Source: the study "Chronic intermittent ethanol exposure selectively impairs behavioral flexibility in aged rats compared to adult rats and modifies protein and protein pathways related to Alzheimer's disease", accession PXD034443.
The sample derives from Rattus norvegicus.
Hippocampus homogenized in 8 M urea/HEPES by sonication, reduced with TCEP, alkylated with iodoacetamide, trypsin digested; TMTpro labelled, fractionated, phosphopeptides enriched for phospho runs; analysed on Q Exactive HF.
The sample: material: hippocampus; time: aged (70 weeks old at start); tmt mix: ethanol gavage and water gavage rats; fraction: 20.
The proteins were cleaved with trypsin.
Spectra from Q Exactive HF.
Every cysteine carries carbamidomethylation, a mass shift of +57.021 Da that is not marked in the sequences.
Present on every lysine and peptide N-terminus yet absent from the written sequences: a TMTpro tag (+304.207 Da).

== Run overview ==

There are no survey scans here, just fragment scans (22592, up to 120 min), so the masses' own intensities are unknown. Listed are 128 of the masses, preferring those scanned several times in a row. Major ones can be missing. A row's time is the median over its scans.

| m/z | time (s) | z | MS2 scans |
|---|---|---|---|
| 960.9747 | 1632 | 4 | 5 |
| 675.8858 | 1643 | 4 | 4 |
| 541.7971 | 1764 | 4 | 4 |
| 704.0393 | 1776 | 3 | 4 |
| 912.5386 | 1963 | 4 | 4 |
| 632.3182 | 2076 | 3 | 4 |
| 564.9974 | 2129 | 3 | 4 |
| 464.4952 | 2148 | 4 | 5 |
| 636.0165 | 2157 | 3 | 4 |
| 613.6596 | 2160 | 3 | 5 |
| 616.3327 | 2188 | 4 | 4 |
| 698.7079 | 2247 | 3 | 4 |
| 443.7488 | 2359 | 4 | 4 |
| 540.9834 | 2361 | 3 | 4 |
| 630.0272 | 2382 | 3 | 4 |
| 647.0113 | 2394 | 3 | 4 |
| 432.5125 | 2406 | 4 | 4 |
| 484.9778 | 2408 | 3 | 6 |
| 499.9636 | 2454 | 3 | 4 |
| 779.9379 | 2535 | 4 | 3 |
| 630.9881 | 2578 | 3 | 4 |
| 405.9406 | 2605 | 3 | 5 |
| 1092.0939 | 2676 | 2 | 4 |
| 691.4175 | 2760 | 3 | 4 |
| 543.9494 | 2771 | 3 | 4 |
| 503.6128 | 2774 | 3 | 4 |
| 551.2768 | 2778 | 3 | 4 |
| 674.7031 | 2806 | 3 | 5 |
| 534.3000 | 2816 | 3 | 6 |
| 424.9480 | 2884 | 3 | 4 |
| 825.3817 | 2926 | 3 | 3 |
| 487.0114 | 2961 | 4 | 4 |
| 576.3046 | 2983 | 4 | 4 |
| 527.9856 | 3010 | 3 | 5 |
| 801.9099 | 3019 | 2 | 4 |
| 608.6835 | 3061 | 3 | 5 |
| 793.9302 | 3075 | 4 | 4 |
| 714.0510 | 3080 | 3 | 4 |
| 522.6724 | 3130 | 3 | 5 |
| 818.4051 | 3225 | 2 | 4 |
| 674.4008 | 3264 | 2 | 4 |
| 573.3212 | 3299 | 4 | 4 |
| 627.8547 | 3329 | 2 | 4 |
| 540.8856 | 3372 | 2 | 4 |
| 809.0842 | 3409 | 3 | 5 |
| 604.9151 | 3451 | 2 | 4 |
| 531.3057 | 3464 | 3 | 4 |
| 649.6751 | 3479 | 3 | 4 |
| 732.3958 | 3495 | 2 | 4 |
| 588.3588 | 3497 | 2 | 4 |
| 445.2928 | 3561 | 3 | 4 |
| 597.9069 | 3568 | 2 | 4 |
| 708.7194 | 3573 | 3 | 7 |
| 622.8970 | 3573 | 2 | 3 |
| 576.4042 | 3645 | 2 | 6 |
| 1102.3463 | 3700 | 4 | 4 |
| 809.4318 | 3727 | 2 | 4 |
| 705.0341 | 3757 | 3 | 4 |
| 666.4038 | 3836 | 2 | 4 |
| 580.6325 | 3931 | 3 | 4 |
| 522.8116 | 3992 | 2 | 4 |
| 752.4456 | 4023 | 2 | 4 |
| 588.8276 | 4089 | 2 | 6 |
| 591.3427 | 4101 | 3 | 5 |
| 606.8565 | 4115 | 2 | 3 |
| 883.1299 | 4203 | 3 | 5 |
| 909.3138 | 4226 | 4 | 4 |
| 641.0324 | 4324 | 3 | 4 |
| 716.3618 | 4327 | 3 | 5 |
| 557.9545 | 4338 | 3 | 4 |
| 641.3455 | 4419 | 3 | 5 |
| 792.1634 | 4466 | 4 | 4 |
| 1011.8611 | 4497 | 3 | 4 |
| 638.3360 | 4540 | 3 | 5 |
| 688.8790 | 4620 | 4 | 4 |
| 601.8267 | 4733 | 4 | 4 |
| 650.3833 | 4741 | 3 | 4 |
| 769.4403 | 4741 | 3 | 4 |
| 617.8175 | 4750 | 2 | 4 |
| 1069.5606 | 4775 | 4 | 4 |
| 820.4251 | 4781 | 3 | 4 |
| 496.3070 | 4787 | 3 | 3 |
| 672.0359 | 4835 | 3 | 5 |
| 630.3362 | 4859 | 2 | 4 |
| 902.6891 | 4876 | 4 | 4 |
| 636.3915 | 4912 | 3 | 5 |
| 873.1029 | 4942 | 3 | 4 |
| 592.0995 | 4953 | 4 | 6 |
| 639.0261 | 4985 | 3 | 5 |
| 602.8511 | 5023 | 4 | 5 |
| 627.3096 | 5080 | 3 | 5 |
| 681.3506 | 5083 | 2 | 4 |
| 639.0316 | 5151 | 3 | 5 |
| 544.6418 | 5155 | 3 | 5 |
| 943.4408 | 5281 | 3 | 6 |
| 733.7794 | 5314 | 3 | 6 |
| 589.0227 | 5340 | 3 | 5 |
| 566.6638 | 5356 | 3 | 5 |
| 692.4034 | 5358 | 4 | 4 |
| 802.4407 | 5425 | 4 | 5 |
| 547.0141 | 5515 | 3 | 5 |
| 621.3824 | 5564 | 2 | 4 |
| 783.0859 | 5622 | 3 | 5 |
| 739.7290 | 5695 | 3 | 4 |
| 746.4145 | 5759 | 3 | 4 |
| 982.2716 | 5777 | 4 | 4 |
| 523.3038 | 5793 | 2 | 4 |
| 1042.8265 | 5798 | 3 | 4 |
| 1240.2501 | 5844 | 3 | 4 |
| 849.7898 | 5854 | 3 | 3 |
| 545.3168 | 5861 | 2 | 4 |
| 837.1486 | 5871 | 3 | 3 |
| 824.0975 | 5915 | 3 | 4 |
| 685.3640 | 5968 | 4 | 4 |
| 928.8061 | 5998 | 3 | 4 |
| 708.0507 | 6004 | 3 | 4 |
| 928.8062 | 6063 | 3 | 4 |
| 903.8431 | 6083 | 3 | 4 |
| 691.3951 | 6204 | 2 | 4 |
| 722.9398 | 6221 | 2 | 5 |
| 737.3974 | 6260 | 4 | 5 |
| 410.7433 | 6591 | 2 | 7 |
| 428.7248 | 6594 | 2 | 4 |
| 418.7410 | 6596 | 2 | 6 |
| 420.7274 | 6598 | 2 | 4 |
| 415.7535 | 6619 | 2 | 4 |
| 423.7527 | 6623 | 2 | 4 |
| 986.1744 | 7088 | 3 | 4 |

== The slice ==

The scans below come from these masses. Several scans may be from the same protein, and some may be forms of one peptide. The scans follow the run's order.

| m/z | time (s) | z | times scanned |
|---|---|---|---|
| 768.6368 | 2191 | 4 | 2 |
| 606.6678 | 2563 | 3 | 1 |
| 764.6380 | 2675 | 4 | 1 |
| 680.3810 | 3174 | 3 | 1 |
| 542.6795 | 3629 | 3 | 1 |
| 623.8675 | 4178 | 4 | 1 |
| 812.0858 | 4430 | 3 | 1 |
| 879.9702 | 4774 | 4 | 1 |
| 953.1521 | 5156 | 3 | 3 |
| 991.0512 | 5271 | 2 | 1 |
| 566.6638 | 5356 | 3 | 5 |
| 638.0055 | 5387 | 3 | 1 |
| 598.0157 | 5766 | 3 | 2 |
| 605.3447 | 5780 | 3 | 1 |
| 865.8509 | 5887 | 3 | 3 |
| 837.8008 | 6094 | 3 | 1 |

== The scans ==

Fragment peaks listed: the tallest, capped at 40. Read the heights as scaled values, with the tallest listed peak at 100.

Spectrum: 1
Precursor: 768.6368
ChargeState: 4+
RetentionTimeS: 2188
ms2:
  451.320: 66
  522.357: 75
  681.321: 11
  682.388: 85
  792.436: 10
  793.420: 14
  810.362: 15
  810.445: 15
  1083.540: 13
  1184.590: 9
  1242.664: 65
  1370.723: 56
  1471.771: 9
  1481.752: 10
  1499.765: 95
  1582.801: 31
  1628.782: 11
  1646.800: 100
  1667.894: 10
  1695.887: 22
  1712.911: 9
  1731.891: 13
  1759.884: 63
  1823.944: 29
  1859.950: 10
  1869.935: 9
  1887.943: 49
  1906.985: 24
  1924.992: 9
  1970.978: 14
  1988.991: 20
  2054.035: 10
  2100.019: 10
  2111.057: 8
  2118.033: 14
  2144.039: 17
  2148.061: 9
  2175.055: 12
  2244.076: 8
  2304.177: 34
Possible identities:
  CSEEKQEM(+15.99)LQTEGSQCAK - 0.99
Source protein: V-type proton ATPase subunit H (Atp6v1h, A0A8I5ZWI2)
Ions assigned: 451.320 is y1+ | 522.357 is y2+ | 681.321 is b3+ | 682.388 is y3+ | 792.436 is y4-H2O+ | 793.420 is y4-NH3+ | 810.362 is b4+ | 810.445 is y4+ | 1083.540 is y7+ | 1184.590 is y8+ | 1242.664 is b5+ | 1370.723 is b6+ | 1471.771 is a7+ | 1481.752 is b7-H2O+ | 1499.765 is b7+ | 1582.801 is b8-CH4SO+ | 1628.782 is b8-H2O+ | 1646.800 is b8+ | 1695.887 is b9-CH4SO+ | 1731.891 is a9+ | 1759.884 is b9+ | 1823.944 is b10-CH4SO+ | 1859.950 is a10+ | 1869.935 is b10-H2O+ | 1887.943 is b10+ | 1924.992 is b11-CH4SO+ | 1970.978 is b11-H2O+ | 1988.991 is b11+ | 2054.035 is b12-CH4SO+ | 2100.019 is b12-H2O+ | 2111.057 is b13-CH4SO+ | 2118.033 is b12+ | 2175.055 is b13+ | 2244.076 is b14-H2O+

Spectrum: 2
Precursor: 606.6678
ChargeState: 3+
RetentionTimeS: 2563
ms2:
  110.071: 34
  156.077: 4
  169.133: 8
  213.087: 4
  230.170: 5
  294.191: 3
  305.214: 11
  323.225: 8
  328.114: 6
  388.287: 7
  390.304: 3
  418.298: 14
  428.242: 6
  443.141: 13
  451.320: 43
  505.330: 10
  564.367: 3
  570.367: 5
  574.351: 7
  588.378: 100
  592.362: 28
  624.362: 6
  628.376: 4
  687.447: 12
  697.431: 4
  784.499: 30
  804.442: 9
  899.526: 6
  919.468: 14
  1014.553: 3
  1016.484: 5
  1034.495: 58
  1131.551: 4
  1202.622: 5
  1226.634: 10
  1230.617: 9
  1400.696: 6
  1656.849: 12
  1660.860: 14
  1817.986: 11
Possible identities:
  LSSPDDDPVHK - 0.99
Source protein: dipeptidyl-peptidase IV (Dpp8, A6J5D8)
Ions assigned: 110.071 is imm(H) | 213.087 is PD internal | 305.214 is tag ion | 328.114 is PDD internal | 390.304 is a1+ | 418.298 is b1+ | 443.141 is PDDD internal | 451.320 is y1+ | 505.330 is b2+ | 564.367 is a3+ | 570.367 is y2-H2O+ | 574.351 is b3-H2O+ | 588.378 is y2+ | 592.362 is b3+ | 687.447 is y3+ | 784.499 is y4+ | 804.442 is b5+ | 899.526 is y5+ | 919.468 is b6+ | 1014.553 is y6+ | 1016.484 is b7-H2O+ | 1034.495 is b7+ | 1131.551 is b8+ | 1202.622 is a9+ | 1226.634 is y8+ | 1230.617 is b9+ | 1400.696 is y10+ | 1817.986 is precursor+

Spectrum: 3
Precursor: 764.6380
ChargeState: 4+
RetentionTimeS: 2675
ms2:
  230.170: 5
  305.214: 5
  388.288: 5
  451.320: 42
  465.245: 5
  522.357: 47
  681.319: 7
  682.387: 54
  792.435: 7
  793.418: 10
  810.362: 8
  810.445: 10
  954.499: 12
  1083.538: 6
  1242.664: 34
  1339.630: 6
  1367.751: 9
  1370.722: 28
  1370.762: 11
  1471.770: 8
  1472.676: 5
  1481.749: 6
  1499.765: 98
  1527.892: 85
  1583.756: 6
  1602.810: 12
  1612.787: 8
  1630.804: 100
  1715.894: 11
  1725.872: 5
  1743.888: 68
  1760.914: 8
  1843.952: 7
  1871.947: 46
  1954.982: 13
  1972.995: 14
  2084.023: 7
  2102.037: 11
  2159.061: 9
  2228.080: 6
Against scan 1, the neutral mass is about 16.00 Da lighter. Recurring here: scan 1's b5+, b6+, b7+, y1+, y2+, y3+, y4+ and y7+. Moved by the same mass: that scan's b8+ to 1630.804, b9+ to 1743.888, b10+ to 1871.947, b11+ to 1972.995, b12+ to 2102.037.
Possible identities:
  CSEEKQEMLQTEGSQCAK - 0.99
Source protein: V-type proton ATPase subunit H (Atp6v1h, A0A8I5ZWI2)
Ions assigned: 305.214 is tag ion | 451.320 is y1+ | 465.245 is b1+ | 522.357 is y2+ | 681.319 is b3+ | 682.387 is y3+ | 792.435 is y4-H2O+ | 793.418 is y4-NH3+ | 810.362 is b4+ | 810.445 is y4+ | 954.499 is y6+ | 1083.538 is y7+ | 1242.664 is b5+ | 1370.722 is b6+ | 1471.770 is a7+ | 1481.749 is b7-H2O+ | 1499.765 is b7+ | 1602.810 is a8+ | 1612.787 is b8-H2O+ | 1630.804 is b8+ | 1715.894 is a9+ | 1725.872 is b9-H2O+ | 1743.888 is b9+ | 1843.952 is a10+ | 1871.947 is b10+ | 1954.982 is b11-H2O+ | 1972.995 is b11+ | 2084.023 is b12-H2O+ | 2102.037 is b12+ | 2159.061 is b13+ | 2228.080 is b14-H2O+

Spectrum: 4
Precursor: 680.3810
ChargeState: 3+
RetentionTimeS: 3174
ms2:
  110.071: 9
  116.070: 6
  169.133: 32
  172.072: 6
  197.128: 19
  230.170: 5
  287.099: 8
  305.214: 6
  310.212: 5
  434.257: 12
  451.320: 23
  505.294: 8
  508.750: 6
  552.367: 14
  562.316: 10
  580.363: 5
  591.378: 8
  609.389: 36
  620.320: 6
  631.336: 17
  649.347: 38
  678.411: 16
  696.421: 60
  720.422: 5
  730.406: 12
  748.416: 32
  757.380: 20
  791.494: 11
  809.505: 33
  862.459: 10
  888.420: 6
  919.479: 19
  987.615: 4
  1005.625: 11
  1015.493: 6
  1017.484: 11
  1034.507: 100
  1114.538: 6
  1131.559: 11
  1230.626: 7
Possible identities:
  EAGSVNGDPVLSGTK - 0.99
Source protein: Protein CUSTOS (Custos, Q5I034)
Ions assigned: 169.133 is PV-CO internal | 172.072 is NG internal | 197.128 is PV internal | 287.099 is NGD internal | 305.214 is tag ion | 310.212 is PVL internal | 434.257 is b1+ | 451.320 is y1+ | 505.294 is b2+ | 552.367 is y2+ | 562.316 is b3+ | 591.378 is y3-H2O+ | 609.389 is y3+ | 631.336 is b4-H2O+ | 649.347 is b4+ | 678.411 is y4-H2O+ | 696.421 is y4+ | 720.422 is a5+ | 730.406 is b5-H2O+ | 748.416 is b5+ | 791.494 is y5-H2O+ | 809.505 is y5+ | 862.459 is b6+ | 919.479 is b7+ | 987.615 is y7-H2O+ | 1005.625 is y7+ | 1017.484 is b8-NH3+ | 1034.507 is b8+ | 1114.538 is b9-NH3+ | 1131.559 is b9+ | 1230.626 is b10+

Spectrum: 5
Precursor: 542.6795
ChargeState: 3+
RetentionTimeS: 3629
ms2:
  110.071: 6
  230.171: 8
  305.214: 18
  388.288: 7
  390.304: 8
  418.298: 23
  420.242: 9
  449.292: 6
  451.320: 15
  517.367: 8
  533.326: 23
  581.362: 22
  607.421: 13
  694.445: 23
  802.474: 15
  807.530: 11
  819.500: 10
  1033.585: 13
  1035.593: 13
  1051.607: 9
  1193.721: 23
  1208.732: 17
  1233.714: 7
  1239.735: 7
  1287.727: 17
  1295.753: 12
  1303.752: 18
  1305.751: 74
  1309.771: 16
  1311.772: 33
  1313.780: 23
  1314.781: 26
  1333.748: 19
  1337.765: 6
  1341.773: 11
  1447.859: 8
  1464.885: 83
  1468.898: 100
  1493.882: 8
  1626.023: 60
Possible identities:
  IYLLPDRK - 0.99
Source protein: Synaptotagmin-3 (Syt3, P40748) (or a close relative)
Ions assigned: 305.214 is tag ion | 390.304 is a1+ | 418.298 is b1+ | 451.320 is y1+ | 581.362 is b2+ | 607.421 is y2+ | 694.445 is b3+ | 802.474 is y4-NH3+ | 807.530 is b4+ | 819.500 is y4+ | 1208.732 is y7+ | 1626.023 is precursor+

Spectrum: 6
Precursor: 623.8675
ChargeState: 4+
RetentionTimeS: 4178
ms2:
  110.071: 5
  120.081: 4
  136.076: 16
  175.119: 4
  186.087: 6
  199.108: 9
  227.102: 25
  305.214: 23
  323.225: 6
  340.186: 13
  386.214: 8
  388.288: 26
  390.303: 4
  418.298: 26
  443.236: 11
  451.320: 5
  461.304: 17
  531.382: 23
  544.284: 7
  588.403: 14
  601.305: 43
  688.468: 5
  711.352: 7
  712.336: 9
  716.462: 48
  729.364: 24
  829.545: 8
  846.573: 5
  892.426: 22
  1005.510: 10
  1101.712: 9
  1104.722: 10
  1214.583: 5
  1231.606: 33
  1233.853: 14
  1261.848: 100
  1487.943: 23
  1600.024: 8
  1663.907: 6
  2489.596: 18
Possible identities:
  LIGQIKPELYQGTGPGGR - 0.99
Source protein: Synaptotagmin-3 (Syt3, P40748)
Ions assigned: 136.076 is imm(Y) | 175.119 is y1+ | 186.087 is GQ internal | 199.108 is PE-CO internal | 227.102 is PE internal | 305.214 is tag ion | 340.186 is PEL internal | 386.214 is y4+ | 390.303 is a1+ | 418.298 is b1+ | 443.236 is y5+ | 531.382 is b2+ | 544.284 is y6+ | 588.403 is b3+ | 601.305 is y7+ | 688.468 is a4+ | 711.352 is y8-H2O+ | 712.336 is y8-NH3+ | 716.462 is b4+ | 729.364 is y8+ | 829.545 is b5+ | 892.426 is y9+ | 1005.510 is y10+ | 1214.583 is y12-NH3+ | 1231.606 is y12+ | 1233.853 is a6+ | 1261.848 is b6+ | 1487.943 is b8+ | 1663.907 is y13+

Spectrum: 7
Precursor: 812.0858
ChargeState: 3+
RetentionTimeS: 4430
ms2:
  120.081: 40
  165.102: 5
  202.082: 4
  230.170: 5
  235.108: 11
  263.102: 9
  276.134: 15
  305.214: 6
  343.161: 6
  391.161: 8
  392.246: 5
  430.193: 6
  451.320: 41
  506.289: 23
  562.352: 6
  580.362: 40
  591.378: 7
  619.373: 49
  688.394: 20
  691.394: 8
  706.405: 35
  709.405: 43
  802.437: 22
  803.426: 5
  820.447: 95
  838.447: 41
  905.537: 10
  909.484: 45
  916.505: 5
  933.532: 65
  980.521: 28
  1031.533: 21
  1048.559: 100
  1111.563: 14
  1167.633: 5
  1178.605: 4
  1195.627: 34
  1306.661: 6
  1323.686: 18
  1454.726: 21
Possible identities:
  SNLSNIDFQMAAEEEK - 0.99
Source protein: Adenylosuccinate lyase (Adsl, A6HSY1)
Ions assigned: 120.081 is imm(F) | 202.082 is SN internal | 235.108 is DF-CO internal | 263.102 is DF internal | 276.134 is FQ internal | 305.214 is tag ion | 343.161 is NID internal | 391.161 is DFQ internal | 392.246 is b1+ | 430.193 is SNID internal | 451.320 is y1+ | 506.289 is b2+ | 562.352 is y2-H2O+ | 580.362 is y2+ | 591.378 is a3+ | 619.373 is b3+ | 688.394 is b4-H2O+ | 691.394 is y3-H2O+ | 706.405 is b4+ | 709.405 is y3+ | 802.437 is b5-H2O+ | 803.426 is b5-NH3+ | 820.447 is b5+ | 838.447 is y4+ | 905.537 is a6+ | 909.484 is y5+ | 916.505 is b6-NH3+ | 933.532 is b6+ | 980.521 is y6+ | 1031.533 is b7-NH3+ | 1048.559 is b7+ | 1111.563 is y7+ | 1167.633 is a8+ | 1178.605 is b8-NH3+ | 1195.627 is b8+ | 1306.661 is b9-NH3+ | 1323.686 is b9+ | 1454.726 is b10+

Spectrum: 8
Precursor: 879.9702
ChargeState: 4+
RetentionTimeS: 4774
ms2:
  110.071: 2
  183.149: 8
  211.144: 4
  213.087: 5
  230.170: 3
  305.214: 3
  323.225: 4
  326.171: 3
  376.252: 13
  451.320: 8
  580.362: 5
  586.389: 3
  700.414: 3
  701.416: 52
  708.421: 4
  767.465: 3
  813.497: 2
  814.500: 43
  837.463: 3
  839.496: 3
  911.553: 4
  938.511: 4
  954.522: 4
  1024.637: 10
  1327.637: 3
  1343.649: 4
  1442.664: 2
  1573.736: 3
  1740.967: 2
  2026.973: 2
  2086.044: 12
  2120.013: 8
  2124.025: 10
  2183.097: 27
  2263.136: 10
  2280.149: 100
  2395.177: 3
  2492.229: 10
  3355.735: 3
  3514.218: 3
Possible identities:
  APLDIPIPDPPPKDDEMETEQEK - 0.99
Source protein: Proteasome activator complex subunit 2 (Psme2, Q63798)
Ions assigned: 183.149 is PL-CO internal | 211.144 is PL internal | 213.087 is PD internal | 305.214 is tag ion | 326.171 is PLD internal | 376.252 is b1+ | 451.320 is y1+ | 580.362 is y2+ | 586.389 is b3+ | 701.416 is b4+ | 708.421 is y3+ | 814.500 is b5+ | 837.463 is y4+ | 839.496 is PPPKD internal | 911.553 is b6+ | 938.511 is y5+ | 954.522 is PPPKDD internal | 1024.637 is b7+ | 1327.637 is y8+ | 1442.664 is y9+ | 2263.136 is y14-H2O+

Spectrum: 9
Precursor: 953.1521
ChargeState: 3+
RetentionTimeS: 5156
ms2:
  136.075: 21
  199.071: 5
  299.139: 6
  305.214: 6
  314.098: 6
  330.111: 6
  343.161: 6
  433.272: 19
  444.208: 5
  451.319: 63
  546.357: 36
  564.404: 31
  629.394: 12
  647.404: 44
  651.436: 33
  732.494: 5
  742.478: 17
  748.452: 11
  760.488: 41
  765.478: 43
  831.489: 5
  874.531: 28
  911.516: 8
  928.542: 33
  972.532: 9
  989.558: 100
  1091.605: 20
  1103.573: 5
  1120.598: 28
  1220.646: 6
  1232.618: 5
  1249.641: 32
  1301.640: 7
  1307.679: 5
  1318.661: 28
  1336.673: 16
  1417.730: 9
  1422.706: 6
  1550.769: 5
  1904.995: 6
Possible identities:
  QITLNDMESVDSEYYNSLK - 0.99
Source protein: HECT-type E3 ubiquitin transferase (Nedd4l, A0A0G2JUY1)
Ions assigned: 136.075 is imm(Y) | 305.214 is tag ion | 343.161 is LND internal | 433.272 is b1+ | 444.208 is TLND internal | 451.319 is y1+ | 546.357 is b2+ | 564.404 is y2+ | 629.394 is b3-H2O+ | 647.404 is b3+ | 651.436 is y3+ | 732.494 is a4+ | 742.478 is b4-H2O+ | 748.452 is y4-NH3+ | 760.488 is b4+ | 765.478 is y4+ | 874.531 is b5+ | 911.516 is y5-NH3+ | 928.542 is y5+ | 972.532 is b6-NH3+ | 989.558 is b6+ | 1091.605 is y6+ | 1103.573 is b7-NH3+ | 1120.598 is b7+ | 1220.646 is y7+ | 1232.618 is b8-NH3+ | 1249.641 is b8+ | 1307.679 is y8+ | 1318.661 is b9-H2O+ | 1336.673 is b9+ | 1417.730 is b10-H2O+ | 1422.706 is y9+ | 1550.769 is b11+

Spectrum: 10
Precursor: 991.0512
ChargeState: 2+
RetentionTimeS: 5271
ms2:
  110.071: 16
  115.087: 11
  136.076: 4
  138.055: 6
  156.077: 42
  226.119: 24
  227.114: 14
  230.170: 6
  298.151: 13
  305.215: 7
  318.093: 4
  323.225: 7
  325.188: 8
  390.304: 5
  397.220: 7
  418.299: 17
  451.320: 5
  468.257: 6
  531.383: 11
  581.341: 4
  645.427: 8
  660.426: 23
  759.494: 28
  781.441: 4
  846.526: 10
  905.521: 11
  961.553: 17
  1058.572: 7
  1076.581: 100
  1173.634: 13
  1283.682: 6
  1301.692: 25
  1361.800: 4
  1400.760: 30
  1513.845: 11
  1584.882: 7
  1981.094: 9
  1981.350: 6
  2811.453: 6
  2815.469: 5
Possible identities:
  LLEVSDDPQVLAVAAH - 0.99
Source protein: V-type proton ATPase subunit H (Atp6v1h, A0A8I5ZWI2)
Ions assigned: 110.071 is imm(H) | 156.077 is y1+ | 226.119 is PQ internal | 227.114 is y2+ | 298.151 is y3+ | 305.215 is tag ion | 318.093 is SDD internal | 325.188 is PQV internal | 390.304 is a1+ | 397.220 is y4+ | 418.299 is b1+ | 468.257 is y5+ | 531.383 is b2+ | 581.341 is y6+ | 660.426 is b3+ | 759.494 is b4+ | 846.526 is b5+ | 905.521 is y9+ | 961.553 is b6+ | 1058.572 is b7-H2O+ | 1076.581 is b7+ | 1173.634 is b8+ | 1283.682 is b9-H2O+ | 1301.692 is b9+ | 1400.760 is b10+ | 1513.845 is b11+ | 1584.882 is b12+ | 1981.094 is precursor+

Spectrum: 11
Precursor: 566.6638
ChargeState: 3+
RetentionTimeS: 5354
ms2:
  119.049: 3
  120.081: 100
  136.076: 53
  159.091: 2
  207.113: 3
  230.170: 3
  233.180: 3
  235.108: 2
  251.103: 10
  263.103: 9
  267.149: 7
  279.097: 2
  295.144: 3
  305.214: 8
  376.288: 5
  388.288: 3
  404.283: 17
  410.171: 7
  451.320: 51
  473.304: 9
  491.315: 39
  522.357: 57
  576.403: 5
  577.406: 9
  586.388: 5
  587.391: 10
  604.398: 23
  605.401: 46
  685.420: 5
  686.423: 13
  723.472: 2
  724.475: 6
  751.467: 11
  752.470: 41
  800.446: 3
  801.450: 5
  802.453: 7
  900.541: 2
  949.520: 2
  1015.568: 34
Possible identities:
  VSIFFDYAK - 0.99
Source protein: V-type proton ATPase subunit H (Atp6v1h, A0A8I5ZWI2)
Ions assigned: 120.081 is imm(F) | 136.076 is imm(Y) | 207.113 is YA-CO internal | 235.108 is YA internal | 251.103 is DY-CO internal | 263.103 is FD internal | 267.149 is FF-CO internal | 279.097 is DY internal | 295.144 is FF internal | 305.214 is tag ion | 376.288 is a1+ | 404.283 is b1+ | 410.171 is FFD internal | 451.320 is y1+ | 473.304 is b2-H2O+ | 491.315 is b2+ | 522.357 is y2+ | 576.403 is a3+ | 586.388 is b3-H2O+ | 604.398 is b3+ | 685.420 is y3+ | 723.472 is a4+ | 751.467 is b4+ | 800.446 is y4+

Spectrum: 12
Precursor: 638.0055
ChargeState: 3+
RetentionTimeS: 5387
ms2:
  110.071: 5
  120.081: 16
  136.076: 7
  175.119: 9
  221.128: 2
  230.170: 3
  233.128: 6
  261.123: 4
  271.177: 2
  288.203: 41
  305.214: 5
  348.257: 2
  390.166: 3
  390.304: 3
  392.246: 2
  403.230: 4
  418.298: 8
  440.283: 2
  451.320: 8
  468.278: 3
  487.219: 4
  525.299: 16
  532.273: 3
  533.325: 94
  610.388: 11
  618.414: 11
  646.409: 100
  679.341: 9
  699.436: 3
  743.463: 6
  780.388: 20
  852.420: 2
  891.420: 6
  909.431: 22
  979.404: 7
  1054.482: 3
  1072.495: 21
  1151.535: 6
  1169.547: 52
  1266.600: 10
Possible identities:
  LDLPPYETFEDLR - 0.99
Source protein: HECT-type E3 ubiquitin transferase (Nedd4l, A0A0G2JUY1)
Ions assigned: 120.081 is imm(F) | 136.076 is imm(Y) | 175.119 is y1+ | 233.128 is PY-CO internal | 261.123 is PY internal | 271.177 is y2-NH3+ | 288.203 is y2+ | 305.214 is tag ion | 390.166 is PYE internal | 390.304 is a1+ | 403.230 is y3+ | 418.298 is b1+ | 487.219 is PPYE internal | 532.273 is y4+ | 533.325 is b2+ | 618.414 is a3+ | 646.409 is b3+ | 679.341 is y5+ | 743.463 is b4+ | 780.388 is y6+ | 891.420 is y7-H2O+ | 909.431 is y7+ | 1054.482 is y8-H2O+ | 1072.495 is y8+ | 1151.535 is y9-H2O+ | 1169.547 is y9+ | 1266.600 is y10+

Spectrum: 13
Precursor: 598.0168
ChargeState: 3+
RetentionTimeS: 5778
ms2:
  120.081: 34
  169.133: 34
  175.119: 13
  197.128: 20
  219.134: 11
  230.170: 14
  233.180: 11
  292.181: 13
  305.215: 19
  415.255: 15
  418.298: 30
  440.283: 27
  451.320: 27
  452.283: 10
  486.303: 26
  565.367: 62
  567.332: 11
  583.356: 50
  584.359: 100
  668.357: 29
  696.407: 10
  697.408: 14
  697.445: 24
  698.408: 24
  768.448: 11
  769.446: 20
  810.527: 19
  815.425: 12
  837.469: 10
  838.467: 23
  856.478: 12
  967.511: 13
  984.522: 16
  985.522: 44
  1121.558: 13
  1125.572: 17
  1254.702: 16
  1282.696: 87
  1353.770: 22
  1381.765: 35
Possible identities:
  IFMASEILPPTLR - 0.99
Source protein: Ras GTPase-activating protein 1 (Rasa1, P50904)
Ions assigned: 120.081 is imm(F) | 175.119 is y1+ | 292.181 is y5++ | 305.215 is tag ion | 418.298 is b1+ | 486.303 is y4+ | 565.367 is b2+ | 583.356 is y5+ | 696.407 is b3+

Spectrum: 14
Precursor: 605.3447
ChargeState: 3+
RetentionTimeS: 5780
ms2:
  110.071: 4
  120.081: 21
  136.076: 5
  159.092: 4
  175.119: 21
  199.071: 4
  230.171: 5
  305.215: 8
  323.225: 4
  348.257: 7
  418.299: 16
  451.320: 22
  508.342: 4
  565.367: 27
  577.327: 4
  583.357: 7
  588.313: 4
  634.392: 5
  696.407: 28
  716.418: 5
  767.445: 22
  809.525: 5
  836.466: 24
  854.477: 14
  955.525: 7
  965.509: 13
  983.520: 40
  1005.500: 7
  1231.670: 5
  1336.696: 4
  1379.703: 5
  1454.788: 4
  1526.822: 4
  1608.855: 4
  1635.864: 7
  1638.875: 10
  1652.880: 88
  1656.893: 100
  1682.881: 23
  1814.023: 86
Relative to scan 13, the neutral mass is about 21.98 Da heavier. The peaks in common include that scan's b1+, b2+, b3+, y1+ and y5+.
Possible identities:
  IFMASEILPPTLR + a sodium ion in place of a proton (+21.982 Da) (site open) - 0.90
Source protein: Ras GTPase-activating protein 1 (Rasa1, P50904)
Ions assigned: 120.081 is imm(F) | 175.119 is y1+ | 305.215 is tag ion | 418.299 is b1+ | 565.367 is b2+ | 583.357 is y5+ | 696.407 is b3+ | 767.445 is b4+ | 809.525 is y7+ | 836.466 is b5-H2O+ | 854.477 is b5+ | 1005.500 is b6+ | 1231.670 is b8+ | 1379.703 is y12-NH3+ | 1526.822 is b11+ | 1814.023 is precursor+

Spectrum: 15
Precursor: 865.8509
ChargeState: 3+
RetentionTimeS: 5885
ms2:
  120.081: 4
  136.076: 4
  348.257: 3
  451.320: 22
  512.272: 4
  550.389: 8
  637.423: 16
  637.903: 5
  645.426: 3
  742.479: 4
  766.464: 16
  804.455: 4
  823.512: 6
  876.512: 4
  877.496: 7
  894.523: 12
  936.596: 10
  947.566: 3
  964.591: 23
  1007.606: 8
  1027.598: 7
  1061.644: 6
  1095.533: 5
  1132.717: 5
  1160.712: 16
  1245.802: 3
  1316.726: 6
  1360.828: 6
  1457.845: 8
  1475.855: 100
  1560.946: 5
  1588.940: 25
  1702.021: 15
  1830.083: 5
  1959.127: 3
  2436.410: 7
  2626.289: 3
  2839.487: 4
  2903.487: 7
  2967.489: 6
Possible identities:
  RYNIIPVLSDILQESVK - 0.99
Source protein: V-type proton ATPase subunit H (Atp6v1h, A0A8I5ZWI2)
Ions assigned: 136.076 is imm(Y) | 451.320 is y1+ | 512.272 is PVLSD internal | 550.389 is y2+ | 637.423 is y3+ | 766.464 is y4+ | 876.512 is y5-H2O+ | 877.496 is y5-NH3+ | 894.523 is y5+ | 936.596 is a5+ | 947.566 is b5-NH3+ | 964.591 is b5+ | 1007.606 is y6+ | 1061.644 is b6+ | 1132.717 is a7+ | 1160.712 is b7+ | 1360.828 is b9+ | 1457.845 is b10-H2O+ | 1475.855 is b10+ | 1560.946 is a11+ | 1588.940 is b11+ | 1702.021 is b12+ | 1830.083 is b13+ | 1959.127 is b14+

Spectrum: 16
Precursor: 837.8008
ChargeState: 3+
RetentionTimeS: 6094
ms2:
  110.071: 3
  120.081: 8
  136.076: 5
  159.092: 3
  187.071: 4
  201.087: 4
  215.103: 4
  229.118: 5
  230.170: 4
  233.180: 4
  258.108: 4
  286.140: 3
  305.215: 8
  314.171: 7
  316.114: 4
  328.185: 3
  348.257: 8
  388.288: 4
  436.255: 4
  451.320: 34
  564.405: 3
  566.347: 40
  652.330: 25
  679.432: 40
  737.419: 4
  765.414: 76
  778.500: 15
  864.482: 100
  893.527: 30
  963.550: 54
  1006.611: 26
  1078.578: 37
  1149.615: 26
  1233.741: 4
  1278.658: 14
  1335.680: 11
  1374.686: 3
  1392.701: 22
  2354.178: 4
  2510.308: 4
Possible identities:
  MSEIVVDAEGGIIDVIDK - 0.99
Source protein: dipeptidyl-peptidase IV (Dpp8, A6J5D8)
Ions assigned: 187.071 is DA internal | 201.087 is AE internal | 215.103 is VD internal | 229.118 is ID internal | 258.108 is AEG internal | 286.140 is VDA internal | 305.215 is tag ion | 314.171 is VVD internal | 316.114 is DAE internal | 328.185 is IDV internal | 436.255 is b1+ | 451.320 is y1+ | 566.347 is y2+ | 652.330 is b3+ | 679.432 is y3+ | 737.419 is a4+ | 765.414 is b4+ | 778.500 is y4+ | 864.482 is b5+ | 893.527 is y5+ | 963.550 is b6+ | 1006.611 is y6+ | 1078.578 is b7+ | 1149.615 is b8+ | 1233.741 is y9+ | 1278.658 is b9+ | 1335.680 is b10+ | 1374.686 is b11-H2O+ | 1392.701 is b11+

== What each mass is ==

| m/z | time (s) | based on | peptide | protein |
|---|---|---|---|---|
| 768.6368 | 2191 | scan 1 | CSEEKQEM(+15.99)LQTEGSQCAK | Atp6v1h |
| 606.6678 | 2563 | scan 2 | LSSPDDDPVHK | Dpp8 |
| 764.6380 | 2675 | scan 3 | CSEEKQEMLQTEGSQCAK | Atp6v1h |
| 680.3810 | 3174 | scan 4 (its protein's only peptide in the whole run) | EAGSVNGDPVLSGTK | Custos (rests on one peptide) |
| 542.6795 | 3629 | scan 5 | IYLLPDRK | Syt3 (or a close relative) |
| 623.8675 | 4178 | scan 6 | LIGQIKPELYQGTGPGGR | Syt3 |
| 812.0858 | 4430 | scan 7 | SNLSNIDFQMAAEEEK | Adsl |
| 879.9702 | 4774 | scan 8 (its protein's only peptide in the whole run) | APLDIPIPDPPPKDDEMETEQEK | Psme2 (rests on one peptide) |
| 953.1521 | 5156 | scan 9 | QITLNDMESVDSEYYNSLK | Nedd4l |
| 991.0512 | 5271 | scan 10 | LLEVSDDPQVLAVAAH | Atp6v1h |
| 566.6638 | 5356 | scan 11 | VSIFFDYAK | Atp6v1h |
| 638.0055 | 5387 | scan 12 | LDLPPYETFEDLR | Nedd4l |
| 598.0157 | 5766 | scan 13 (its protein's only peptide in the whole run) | IFMASEILPPTLR | Rasa1 (rests on one peptide) |
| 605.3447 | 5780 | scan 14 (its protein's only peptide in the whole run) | IFMASEILPPTLR + a sodium ion in place of a proton (+21.982 Da) (site open) | Rasa1 (rests on one peptide) |
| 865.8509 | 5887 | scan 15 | RYNIIPVLSDILQESVK | Atp6v1h |
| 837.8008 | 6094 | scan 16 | MSEIVVDAEGGIIDVIDK | Dpp8 |

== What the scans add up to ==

- Scans 1, 3, 10, 11 and 15: 4 peptides of V-type proton ATPase subunit H (Atp6v1h, A0A8I5ZWI2). These scans cover residues 58-75, 108-116, 262-278 and 397-412 of its 491 residues.
- Scans 2 and 16: 2 peptides of dipeptidyl-peptidase IV (Dpp8, A6J5D8). These scans cover residues 339-356 and 596-606 of its 892 residues.
- Scans 5 and 6: 2 peptides of Synaptotagmin-3 (Syt3, P40748). These scans cover residues 268-285 and 339-346 of its 588 residues. 1 of the peptides could also come from a close relative.
- Scans 9 and 12: 2 peptides of HECT-type E3 ubiquitin transferase (Nedd4l, A0A0G2JUY1). These scans cover residues 989-1007 and 1192-1204 of its 1221 residues.